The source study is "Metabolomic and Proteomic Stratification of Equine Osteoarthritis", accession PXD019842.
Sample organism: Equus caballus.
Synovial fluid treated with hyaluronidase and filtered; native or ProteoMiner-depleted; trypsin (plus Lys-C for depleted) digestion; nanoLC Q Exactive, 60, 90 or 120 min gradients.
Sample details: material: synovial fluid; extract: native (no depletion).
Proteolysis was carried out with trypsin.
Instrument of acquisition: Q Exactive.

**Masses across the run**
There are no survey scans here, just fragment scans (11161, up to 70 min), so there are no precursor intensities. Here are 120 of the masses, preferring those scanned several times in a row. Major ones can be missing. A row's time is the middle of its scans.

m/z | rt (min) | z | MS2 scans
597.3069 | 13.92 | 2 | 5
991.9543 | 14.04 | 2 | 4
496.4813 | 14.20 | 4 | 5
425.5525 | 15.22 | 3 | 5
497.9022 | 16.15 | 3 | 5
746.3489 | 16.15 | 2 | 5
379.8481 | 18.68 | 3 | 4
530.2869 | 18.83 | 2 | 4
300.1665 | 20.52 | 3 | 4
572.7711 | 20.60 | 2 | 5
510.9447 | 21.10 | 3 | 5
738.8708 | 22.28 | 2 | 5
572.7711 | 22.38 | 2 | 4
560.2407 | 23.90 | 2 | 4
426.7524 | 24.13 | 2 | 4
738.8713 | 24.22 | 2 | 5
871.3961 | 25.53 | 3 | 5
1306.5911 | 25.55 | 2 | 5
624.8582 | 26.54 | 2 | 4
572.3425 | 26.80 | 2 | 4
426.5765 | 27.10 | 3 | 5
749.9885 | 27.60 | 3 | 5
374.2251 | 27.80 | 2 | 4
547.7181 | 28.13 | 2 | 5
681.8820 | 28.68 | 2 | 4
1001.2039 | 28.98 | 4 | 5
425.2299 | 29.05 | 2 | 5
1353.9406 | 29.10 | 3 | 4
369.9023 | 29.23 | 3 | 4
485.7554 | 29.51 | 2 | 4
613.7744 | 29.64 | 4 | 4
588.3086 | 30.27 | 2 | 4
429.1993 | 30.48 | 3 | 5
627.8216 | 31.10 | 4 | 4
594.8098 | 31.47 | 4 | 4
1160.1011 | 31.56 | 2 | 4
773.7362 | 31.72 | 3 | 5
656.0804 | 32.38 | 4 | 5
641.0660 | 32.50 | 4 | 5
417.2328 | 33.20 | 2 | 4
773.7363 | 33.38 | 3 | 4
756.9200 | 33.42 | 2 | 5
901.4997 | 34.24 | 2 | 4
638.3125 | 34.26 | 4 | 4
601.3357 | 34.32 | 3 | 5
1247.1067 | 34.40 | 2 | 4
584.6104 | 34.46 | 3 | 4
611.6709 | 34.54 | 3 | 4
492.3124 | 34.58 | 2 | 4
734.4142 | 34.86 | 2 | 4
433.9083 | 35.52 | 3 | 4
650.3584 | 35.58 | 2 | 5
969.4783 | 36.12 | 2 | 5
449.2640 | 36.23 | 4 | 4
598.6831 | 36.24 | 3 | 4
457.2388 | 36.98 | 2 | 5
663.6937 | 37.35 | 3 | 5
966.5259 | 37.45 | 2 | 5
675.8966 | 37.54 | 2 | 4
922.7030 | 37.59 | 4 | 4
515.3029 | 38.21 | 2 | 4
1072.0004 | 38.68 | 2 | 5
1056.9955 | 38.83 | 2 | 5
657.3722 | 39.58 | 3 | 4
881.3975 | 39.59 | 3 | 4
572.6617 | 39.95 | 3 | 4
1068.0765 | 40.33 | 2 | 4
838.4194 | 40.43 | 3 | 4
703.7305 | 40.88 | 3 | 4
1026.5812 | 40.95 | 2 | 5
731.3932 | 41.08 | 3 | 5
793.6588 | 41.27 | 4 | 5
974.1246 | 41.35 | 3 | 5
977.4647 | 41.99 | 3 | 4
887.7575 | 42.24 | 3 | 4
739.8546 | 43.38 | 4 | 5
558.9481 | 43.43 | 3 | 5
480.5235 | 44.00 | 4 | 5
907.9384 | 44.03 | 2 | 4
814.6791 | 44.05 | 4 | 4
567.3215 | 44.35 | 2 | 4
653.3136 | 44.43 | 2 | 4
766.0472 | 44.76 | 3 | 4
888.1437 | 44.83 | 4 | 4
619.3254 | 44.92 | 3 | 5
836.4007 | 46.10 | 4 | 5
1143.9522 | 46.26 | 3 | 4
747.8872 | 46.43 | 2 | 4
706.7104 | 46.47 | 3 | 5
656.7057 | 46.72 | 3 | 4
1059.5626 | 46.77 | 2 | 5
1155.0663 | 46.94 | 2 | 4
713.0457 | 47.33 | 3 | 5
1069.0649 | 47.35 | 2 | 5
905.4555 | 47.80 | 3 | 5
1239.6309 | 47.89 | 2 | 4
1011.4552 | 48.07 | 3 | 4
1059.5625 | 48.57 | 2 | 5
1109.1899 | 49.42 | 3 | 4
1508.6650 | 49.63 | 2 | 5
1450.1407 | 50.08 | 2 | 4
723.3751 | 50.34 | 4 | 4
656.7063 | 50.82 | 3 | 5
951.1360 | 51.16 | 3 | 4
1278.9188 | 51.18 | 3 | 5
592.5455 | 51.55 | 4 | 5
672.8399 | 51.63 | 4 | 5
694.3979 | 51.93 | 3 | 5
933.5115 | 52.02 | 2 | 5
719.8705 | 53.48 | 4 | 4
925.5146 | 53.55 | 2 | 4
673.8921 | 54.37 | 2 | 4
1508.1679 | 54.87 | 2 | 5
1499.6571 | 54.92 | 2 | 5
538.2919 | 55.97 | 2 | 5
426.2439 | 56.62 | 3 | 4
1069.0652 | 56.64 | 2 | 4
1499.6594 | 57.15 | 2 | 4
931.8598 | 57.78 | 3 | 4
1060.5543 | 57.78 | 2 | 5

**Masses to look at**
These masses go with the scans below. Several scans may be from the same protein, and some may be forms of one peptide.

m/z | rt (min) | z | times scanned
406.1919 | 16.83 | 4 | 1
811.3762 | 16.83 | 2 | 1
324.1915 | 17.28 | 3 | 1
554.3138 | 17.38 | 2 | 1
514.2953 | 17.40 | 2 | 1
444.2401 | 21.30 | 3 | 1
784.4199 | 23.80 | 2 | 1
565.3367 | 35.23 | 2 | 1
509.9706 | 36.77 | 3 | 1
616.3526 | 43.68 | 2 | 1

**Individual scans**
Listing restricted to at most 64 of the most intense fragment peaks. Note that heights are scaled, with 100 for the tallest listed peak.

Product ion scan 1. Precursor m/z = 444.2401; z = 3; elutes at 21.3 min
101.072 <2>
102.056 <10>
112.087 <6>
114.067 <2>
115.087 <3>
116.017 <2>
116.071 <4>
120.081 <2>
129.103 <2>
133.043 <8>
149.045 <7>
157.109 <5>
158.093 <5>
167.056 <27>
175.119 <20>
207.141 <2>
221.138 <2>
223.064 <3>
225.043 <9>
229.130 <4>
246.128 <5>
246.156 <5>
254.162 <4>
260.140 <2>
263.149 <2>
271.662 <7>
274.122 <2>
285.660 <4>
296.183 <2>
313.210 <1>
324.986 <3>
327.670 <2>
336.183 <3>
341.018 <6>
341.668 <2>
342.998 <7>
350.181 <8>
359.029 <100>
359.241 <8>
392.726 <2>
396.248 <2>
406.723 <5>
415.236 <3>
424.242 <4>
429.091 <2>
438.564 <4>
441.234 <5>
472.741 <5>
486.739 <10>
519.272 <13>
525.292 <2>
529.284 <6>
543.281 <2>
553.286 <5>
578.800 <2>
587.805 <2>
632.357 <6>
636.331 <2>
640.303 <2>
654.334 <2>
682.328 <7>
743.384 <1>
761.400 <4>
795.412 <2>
Assignments: 101.072 immonium Q; 102.056 immonium E; 112.087 immonium R-NH3; 133.043 immonium C(cam); 157.109 b2 2+; 158.093 y1-NH3; 175.119 y1; 221.138 b3 2+; 229.130 y2-NH3; 246.156 y2; 260.140 y4 2+; 285.660 b4 2+; 296.183 b2-NH3; 313.210 b2; 341.668 b5-NH3 2+; 350.181 b5 2+; 359.241 y3; 406.723 b6 2+; 424.242 b3-NH3; 438.564 precursor-NH3 3+; 486.739 b7 2+; 519.272 y4; 543.281 b8 2+; 553.286 b4-NH3; 578.800 b9 2+; 587.805 y9 2+; 632.357 y5; 682.328 b5-NH3; 743.384 y6-H2O; 761.400 y6; 795.412 b6-NH3
Peptide candidates:
#1 RRQEELC(cam)LAR	0.99

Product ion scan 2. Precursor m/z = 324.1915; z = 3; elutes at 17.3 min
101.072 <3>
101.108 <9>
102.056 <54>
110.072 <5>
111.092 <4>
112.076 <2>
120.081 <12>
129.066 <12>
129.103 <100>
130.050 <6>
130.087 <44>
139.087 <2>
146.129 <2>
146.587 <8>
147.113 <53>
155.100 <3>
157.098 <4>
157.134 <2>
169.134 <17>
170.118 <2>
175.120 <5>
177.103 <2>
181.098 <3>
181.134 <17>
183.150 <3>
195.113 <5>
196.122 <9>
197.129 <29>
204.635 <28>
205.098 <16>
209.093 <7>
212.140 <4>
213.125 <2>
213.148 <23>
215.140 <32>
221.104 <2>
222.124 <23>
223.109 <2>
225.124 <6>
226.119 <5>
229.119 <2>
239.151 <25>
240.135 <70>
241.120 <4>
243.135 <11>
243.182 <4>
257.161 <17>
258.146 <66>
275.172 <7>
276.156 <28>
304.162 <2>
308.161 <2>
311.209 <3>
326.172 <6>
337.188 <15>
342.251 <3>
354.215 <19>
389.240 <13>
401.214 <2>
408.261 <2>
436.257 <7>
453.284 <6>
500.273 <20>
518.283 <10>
Assignments: 101.072 immonium Q; 101.108 a1; 102.056 immonium E; 129.103 y1-H2O; 130.087 y1-NH3; 147.113 y1; 169.134 int(PV-CO); 197.129 int(PV); 215.140 int(EI-CO); 225.124 int(EI-H2O); 226.119 int(QP); 229.119 int(VE); 239.151 b2-H2O; 240.135 b2-NH3; 243.135 int(EI); 257.161 b2; 258.146 y2-H2O; 276.156 y2; 308.161 int(PVE-H2O); 326.172 int(PVE); 337.188 b3-NH3; 354.215 b3; 389.240 y3; 436.257 b4-NH3; 453.284 b4; 500.273 y4-H2O; 518.283 y4
Peptide candidates:
#1 KQPVEIEK	0.99

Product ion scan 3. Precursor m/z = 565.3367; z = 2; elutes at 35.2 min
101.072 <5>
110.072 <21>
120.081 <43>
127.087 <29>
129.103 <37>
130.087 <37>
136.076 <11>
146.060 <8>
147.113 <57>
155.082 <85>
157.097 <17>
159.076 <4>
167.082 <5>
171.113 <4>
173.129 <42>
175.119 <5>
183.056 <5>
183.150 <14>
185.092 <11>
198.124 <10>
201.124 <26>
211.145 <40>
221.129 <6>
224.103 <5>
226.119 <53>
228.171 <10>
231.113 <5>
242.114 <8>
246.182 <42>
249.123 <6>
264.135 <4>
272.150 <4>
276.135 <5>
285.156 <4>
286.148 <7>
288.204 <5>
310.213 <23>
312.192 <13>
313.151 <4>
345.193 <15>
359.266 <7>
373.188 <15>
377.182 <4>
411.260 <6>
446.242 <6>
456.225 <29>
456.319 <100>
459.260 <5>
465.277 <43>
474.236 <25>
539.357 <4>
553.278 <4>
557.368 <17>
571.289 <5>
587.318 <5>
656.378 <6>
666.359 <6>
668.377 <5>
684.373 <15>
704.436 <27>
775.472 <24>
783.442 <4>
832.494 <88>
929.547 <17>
Assignments: 120.081 immonium F; 127.087 int(PG-CO); 129.103 y1-H2O; 130.087 y1-NH3; 147.113 y1; 155.082 int(PG); 157.097 int(SP-CO); 167.082 int(SP-H2O); 173.129 a2; 183.150 int(PL-CO); 185.092 int(SP); 201.124 b2; 211.145 int(PL); 221.129 int(FT-CO); 224.103 int(SPG-H2O); 226.119 int(PGA); 228.171 y2-H2O; 231.113 int(FT-H2O); 242.114 int(SPG); 246.182 y2; 249.123 int(FT); 276.135 int(GAF); 310.213 int(PLV); 312.192 int(TPL); 313.151 int(SPGA); 359.266 y3; 373.188 int(PGAF); 377.182 int(GAFT); 411.260 int(TPLV); 456.319 y4; 459.260 int(FTPL); 465.277 y9 2+; 474.236 int(PGAFT); 539.357 y5-H2O; 557.368 y5; 571.289 int(PGAFTP); 704.436 y6; 775.472 y7; 832.494 y8; 929.547 y9
Peptide candidates:
#1 ISPGAFTPLVK	0.99

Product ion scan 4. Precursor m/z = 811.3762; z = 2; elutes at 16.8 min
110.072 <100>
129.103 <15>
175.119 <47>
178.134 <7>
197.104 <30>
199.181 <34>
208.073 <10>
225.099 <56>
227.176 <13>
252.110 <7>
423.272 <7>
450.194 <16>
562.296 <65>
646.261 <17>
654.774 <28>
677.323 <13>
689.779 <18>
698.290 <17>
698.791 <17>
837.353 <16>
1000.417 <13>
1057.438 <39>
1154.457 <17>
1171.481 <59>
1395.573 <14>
Assignments: 110.072 immonium H; 175.119 y1; 197.104 int(SH-CO); 199.181 a2; 225.099 int(SH); 227.176 b2; 252.110 int(HN); 562.296 y5; 646.261 y11-NH3 2+; 654.774 y11 2+; 677.323 y6; 689.779 y12-NH3 2+; 698.290 y12 2+; 698.791 y12 2+ iso1; 837.353 y7; 1000.417 y8; 1057.438 y9; 1154.457 y10-NH3; 1171.481 y10; 1395.573 y12
Peptide candidates:
#1 LISHNGYC(cam)DGKSDR	0.99

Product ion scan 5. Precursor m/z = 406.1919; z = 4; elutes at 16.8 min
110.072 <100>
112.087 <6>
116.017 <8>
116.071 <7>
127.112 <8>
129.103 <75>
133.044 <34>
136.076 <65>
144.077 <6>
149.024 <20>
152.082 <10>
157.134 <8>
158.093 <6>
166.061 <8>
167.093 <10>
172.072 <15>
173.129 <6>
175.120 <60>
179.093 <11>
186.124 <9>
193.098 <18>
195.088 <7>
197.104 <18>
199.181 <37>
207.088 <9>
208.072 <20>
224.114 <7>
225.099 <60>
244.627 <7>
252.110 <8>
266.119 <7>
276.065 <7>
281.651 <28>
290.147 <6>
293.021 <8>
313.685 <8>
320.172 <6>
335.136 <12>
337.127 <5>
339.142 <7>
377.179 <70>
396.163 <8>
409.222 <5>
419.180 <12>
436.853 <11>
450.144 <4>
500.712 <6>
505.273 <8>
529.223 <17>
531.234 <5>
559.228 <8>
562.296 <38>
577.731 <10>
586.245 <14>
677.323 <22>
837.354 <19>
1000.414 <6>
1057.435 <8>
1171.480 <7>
The same neutral mass as scan 4, in a different charge state and at about the same time. Shared peaks include scan 4's y1, y5, y6, y7, y8, y9 and y10.
Assignments: 110.072 immonium H; 112.087 immonium R-NH3; 133.044 immonium C(cam); 136.076 immonium Y; 144.077 int(NG-CO); 158.093 y1-NH3; 172.072 int(NG); 175.120 y1; 186.124 int(GK); 197.104 int(SH-CO); 199.181 a2; 207.088 int(SH-H2O); 224.114 int(HN-CO); 225.099 int(SH); 244.627 y4-NH3 2+; 252.110 int(HN); 276.065 int(C(cam)D); 281.651 y5 2+; 290.147 y2; 335.136 int(NGY); 339.142 int(SHN); 377.179 y3; 396.163 int(SHNG); 419.180 y7 2+; 436.853 y11 3+; 500.712 y8 2+; 505.273 y4; 529.223 y9 2+; 562.296 y5; 577.731 y10-NH3 2+; 586.245 y10 2+; 677.323 y6; 837.354 y7; 1000.414 y8; 1057.435 y9; 1171.480 y10
Peptide candidates:
#1 LISHNGYC(cam)DGKSDR	0.99

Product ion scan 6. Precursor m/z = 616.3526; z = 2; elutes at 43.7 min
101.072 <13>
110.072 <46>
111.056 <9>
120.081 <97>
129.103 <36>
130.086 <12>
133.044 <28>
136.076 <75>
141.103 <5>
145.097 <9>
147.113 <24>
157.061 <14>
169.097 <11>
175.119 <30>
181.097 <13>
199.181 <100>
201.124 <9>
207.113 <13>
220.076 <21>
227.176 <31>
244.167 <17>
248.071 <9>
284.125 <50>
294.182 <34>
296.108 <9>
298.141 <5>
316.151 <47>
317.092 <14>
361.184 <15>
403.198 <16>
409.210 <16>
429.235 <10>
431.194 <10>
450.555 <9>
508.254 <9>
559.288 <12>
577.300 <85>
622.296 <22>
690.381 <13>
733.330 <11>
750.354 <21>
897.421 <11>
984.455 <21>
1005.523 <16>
Assignments: 120.081 immonium F; 129.103 y1-H2O; 130.086 y1-NH3; 141.103 int(PA-CO); 147.113 y1; 169.097 int(PA); 199.181 a2; 201.124 int(LS); 227.176 b2; 284.125 int(PAD); 294.182 y2; 298.141 int(LSD-H2O); 316.151 int(LSD); 409.210 y3; 429.235 b4; 431.194 int(PADF); 559.288 y5-H2O; 577.300 y5; 690.381 y6; 1005.523 y9
Peptide candidates:
#1 LLSDLLPADFK	0.99

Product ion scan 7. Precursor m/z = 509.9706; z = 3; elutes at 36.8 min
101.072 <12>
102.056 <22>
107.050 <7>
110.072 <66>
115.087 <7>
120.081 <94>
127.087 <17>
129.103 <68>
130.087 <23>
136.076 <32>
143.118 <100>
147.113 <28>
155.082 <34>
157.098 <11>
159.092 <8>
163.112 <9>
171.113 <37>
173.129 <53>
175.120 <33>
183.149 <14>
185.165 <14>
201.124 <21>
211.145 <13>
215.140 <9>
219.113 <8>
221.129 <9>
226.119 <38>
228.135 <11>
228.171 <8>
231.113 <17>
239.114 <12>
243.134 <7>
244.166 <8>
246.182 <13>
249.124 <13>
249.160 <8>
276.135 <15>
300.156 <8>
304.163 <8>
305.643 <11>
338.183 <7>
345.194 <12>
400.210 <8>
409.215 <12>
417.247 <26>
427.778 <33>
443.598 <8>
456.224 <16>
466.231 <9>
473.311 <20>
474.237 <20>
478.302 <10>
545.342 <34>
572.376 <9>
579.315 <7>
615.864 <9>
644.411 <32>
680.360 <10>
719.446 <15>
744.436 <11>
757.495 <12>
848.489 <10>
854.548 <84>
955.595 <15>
Against scan 3, the neutral mass is about 398.23 Da heavier. The peaks in common include that scan's b2. Shifted by that mass: scan 3's y1 to 545.342 (y4 here), y2 to 644.411 (y5 here), y3 to 757.495 (y6 here), y4 to 854.548 (y7 here), y5 to 955.595 (y8 here).
Assignments: 102.056 immonium E; 120.081 immonium F; 173.129 a2; 175.120 y1; 201.124 b2; 226.119 int(PGA); 276.135 int(GAF); 304.163 y2; 417.247 y3; 427.778 y7 2+; 474.237 int(PGAFT); 478.302 y8 2+; 545.342 y4; 615.864 y11 2+; 644.411 y5; 757.495 y6; 854.548 y7; 955.595 y8
Peptide candidates:
#1 ISPGAFTPLVKLER	0.99

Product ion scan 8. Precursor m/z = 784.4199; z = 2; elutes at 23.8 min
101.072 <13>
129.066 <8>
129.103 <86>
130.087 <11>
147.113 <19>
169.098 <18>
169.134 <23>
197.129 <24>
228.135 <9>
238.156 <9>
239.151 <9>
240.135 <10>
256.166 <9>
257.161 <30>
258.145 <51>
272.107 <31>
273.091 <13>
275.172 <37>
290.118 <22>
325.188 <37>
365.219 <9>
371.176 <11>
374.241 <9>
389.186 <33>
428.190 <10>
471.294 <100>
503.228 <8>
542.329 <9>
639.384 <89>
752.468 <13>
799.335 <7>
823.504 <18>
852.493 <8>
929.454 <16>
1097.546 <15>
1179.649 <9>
Assignments: no ion series assigned
Peptide candidates: unidentified

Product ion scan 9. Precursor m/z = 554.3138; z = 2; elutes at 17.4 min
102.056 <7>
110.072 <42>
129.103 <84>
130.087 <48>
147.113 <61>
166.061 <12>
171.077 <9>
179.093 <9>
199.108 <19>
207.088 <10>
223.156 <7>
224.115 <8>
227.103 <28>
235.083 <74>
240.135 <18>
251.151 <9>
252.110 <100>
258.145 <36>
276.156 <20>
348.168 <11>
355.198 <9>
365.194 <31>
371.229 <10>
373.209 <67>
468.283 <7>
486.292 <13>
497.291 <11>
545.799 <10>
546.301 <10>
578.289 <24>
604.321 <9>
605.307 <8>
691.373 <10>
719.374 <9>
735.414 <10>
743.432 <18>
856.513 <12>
Assignments: 102.056 immonium E; 110.072 immonium H; 129.103 y1-H2O; 130.087 y1-NH3; 147.113 y1; 199.108 int(PE-CO); 223.156 int(HL-CO); 224.115 a2; 227.103 int(PE); 235.083 b2-NH3; 251.151 int(HL); 252.110 b2; 258.145 y2-H2O; 276.156 y2; 348.168 b3-NH3; 355.198 y3-H2O; 365.194 b3; 371.229 int(LKE); 373.209 y3; 468.283 y4-H2O; 486.292 y4; 497.291 y8 2+; 545.799 precursor-NH3 2+; 546.301 precursor-NH3 2+ iso1; 604.321 b5-H2O; 605.307 b5-NH3; 735.414 b6; 743.432 y6; 856.513 y7
Peptide candidates:
#1 NHLKELPEK	0.99

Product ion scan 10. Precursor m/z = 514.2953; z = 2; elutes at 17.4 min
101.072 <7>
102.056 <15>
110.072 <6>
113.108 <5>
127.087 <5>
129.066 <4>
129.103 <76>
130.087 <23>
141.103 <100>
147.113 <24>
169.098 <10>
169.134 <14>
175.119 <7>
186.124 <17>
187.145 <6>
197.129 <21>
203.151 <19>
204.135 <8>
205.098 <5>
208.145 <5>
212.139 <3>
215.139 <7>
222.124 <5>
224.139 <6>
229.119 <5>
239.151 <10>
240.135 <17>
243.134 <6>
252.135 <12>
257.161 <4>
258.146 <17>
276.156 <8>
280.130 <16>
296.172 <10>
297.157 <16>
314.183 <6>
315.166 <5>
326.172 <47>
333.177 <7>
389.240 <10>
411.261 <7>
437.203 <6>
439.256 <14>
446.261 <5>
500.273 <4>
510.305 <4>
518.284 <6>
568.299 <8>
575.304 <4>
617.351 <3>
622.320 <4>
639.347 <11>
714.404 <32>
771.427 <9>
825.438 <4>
Compared with scan 2, this peptide measures about 57.02 Da heavier. Shared peaks include scan 2's y1, y2, y3 and y4. Moved by the same mass: scan 2's b2 to 314.183, b4 to 510.305.
Assignments: 101.072 immonium Q; 102.056 immonium E; 129.103 y1-H2O; 130.087 y1-NH3; 147.113 y1; 186.124 b1; 258.146 y2-H2O; 276.156 y2; 296.172 b2-H2O; 297.157 b2-NH3; 314.183 b2; 326.172 int(PVE); 389.240 y3; 439.256 int(PVEI); 500.273 y4-H2O; 510.305 b4; 518.284 y4; 568.299 int(PVEIE); 617.351 y5; 622.320 b5-NH3; 639.347 b5; 714.404 y6; 825.438 y7-NH3
Peptide candidates:
#1 (cam)-KQPVEIEK	0.70
#2 K(cam)QPVEIEK	0.20
The site of the modification is ambiguous.

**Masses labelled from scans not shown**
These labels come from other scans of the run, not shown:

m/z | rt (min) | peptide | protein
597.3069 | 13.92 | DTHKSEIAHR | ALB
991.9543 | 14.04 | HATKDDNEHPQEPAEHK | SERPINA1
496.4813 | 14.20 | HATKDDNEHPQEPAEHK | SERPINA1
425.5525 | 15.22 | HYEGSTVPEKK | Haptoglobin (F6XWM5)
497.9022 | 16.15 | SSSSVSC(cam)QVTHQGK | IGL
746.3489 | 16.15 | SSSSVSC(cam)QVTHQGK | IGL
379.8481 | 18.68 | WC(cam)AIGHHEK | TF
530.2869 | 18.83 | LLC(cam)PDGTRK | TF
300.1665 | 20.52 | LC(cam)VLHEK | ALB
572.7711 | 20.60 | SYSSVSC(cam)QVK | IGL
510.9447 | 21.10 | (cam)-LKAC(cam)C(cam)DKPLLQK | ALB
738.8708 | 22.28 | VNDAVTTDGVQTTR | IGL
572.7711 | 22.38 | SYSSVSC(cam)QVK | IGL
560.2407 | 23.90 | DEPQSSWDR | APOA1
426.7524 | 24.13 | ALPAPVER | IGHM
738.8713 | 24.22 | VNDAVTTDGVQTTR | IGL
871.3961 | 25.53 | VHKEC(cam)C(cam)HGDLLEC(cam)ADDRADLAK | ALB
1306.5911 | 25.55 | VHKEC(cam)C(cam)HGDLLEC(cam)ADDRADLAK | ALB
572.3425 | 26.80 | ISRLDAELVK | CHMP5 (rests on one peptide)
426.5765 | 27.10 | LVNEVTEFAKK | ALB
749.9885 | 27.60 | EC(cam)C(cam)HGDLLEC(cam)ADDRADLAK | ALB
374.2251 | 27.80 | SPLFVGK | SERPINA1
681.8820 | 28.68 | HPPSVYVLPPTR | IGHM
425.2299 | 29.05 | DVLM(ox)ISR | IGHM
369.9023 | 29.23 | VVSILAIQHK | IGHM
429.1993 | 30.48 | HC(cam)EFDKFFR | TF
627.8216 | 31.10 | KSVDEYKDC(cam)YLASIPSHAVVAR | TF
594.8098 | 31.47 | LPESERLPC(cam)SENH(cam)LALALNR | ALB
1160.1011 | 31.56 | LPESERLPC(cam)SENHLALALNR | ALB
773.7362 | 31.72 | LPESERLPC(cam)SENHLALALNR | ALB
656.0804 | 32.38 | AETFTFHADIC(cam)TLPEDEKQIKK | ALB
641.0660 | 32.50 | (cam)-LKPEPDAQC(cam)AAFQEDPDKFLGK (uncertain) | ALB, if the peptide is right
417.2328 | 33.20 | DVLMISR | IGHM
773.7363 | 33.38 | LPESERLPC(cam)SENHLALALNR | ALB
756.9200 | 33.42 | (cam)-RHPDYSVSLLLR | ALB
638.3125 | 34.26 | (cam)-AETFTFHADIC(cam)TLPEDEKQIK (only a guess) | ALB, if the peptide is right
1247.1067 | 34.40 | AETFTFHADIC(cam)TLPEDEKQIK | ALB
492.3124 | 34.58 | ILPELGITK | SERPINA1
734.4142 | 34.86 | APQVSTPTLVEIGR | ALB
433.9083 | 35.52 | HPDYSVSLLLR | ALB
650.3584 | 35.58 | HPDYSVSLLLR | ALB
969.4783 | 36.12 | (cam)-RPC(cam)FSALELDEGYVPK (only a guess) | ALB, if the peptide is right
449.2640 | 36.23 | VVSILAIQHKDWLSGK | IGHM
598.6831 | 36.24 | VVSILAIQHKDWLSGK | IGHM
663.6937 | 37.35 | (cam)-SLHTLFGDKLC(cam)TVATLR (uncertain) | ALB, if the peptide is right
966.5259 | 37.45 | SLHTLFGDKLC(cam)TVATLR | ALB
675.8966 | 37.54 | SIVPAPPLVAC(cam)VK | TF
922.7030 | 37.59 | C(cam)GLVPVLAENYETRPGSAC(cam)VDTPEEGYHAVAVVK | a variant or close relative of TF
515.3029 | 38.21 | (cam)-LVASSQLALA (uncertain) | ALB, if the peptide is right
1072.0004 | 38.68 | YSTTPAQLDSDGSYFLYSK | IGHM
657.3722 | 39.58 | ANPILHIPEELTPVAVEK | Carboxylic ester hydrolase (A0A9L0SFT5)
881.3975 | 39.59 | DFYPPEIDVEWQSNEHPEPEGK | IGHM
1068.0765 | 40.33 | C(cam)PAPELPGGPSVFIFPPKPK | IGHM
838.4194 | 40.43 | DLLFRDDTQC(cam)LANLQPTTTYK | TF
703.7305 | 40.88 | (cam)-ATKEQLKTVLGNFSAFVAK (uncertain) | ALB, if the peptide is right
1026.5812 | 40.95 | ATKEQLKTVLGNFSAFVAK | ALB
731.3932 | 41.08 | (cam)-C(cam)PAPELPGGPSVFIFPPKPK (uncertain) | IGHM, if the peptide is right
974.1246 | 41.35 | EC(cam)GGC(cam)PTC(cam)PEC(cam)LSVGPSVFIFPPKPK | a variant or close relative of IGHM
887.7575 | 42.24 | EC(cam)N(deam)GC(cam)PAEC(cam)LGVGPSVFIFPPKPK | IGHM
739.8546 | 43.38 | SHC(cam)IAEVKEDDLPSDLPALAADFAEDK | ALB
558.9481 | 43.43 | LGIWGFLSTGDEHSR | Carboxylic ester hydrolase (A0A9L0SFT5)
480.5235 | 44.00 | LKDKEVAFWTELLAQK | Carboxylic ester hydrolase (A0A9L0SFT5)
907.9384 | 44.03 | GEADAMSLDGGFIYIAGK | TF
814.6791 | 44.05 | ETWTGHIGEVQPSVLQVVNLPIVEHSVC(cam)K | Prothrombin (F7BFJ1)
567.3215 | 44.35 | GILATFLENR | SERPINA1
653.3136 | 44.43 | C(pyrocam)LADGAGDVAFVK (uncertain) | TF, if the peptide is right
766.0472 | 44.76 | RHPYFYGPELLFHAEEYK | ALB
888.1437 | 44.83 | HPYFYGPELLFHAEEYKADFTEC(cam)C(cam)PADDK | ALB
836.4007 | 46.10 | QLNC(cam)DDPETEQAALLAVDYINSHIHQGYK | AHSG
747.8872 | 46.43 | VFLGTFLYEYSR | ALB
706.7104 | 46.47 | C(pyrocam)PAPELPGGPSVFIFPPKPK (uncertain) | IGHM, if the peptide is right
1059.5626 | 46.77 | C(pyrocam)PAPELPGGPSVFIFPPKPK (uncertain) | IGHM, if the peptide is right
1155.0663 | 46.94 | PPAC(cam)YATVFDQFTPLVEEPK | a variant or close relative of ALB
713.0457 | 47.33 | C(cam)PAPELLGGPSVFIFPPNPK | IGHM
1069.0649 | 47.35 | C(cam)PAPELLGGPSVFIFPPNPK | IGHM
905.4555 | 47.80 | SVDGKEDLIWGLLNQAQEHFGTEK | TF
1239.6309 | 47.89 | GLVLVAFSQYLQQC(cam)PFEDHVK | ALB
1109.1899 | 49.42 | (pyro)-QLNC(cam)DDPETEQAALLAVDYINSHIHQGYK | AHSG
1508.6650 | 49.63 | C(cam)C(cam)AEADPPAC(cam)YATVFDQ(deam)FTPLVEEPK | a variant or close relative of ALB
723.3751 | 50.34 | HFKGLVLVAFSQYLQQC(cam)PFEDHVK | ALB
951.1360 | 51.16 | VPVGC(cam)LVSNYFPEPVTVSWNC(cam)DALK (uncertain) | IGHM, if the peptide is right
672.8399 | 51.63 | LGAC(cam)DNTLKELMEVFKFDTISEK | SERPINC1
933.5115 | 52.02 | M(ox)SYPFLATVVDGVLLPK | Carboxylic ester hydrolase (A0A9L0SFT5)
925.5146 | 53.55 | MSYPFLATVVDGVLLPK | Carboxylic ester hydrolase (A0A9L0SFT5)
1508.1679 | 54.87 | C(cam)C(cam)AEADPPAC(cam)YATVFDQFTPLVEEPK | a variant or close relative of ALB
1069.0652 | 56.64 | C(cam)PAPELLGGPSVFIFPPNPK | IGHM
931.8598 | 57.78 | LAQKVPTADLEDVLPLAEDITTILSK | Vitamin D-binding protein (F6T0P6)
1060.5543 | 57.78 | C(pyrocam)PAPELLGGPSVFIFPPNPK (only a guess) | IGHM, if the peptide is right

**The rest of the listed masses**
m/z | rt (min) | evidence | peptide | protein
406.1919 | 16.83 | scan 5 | LISHNGYC(cam)DGKSDR | RBP4
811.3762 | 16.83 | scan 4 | LISHNGYC(cam)DGKSDR | RBP4
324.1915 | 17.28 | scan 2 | KQPVEIEK | Haptoglobin (F6XWM5)
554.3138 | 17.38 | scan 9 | NHLKELPEK | DCN
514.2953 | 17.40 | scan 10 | (cam)-KQPVEIEK (site uncertain) | Haptoglobin (F6XWM5)
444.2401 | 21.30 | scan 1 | RRQEELC(cam)LAR | RBP4
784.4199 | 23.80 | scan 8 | unknown | -
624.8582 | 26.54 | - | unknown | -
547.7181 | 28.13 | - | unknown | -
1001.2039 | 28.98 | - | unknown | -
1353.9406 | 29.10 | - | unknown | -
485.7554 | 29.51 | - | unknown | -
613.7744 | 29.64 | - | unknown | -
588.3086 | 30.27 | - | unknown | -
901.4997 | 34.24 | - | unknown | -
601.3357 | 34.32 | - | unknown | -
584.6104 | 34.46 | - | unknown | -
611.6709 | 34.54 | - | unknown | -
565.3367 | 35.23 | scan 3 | ISPGAFTPLVK | DCN
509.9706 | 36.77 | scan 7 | ISPGAFTPLVKLER | DCN
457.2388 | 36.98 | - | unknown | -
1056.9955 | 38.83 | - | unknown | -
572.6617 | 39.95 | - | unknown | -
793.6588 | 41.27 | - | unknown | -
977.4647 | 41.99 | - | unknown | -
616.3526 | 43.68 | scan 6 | LLSDLLPADFK | FGA
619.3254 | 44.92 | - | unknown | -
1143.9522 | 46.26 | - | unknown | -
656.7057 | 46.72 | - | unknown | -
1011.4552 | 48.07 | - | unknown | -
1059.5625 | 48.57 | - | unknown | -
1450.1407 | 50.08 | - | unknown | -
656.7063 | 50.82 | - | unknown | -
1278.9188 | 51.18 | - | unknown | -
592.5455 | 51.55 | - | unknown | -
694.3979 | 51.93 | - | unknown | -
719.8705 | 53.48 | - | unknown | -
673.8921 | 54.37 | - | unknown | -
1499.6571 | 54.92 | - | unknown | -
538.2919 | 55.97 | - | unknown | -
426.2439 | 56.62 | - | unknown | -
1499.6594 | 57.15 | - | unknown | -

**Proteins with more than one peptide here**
- Scans 1, 4 and 5: 2 peptides of Retinol-binding protein 4 (RBP4, Q28369). These scans cover residues 172-181 and 185-198 of its 201 residues.
- Scans 3, 7 and 9: 3 peptides of Decorin (DCN, O46542). These scans cover residues 121-134 and 140-148 of its 360 residues.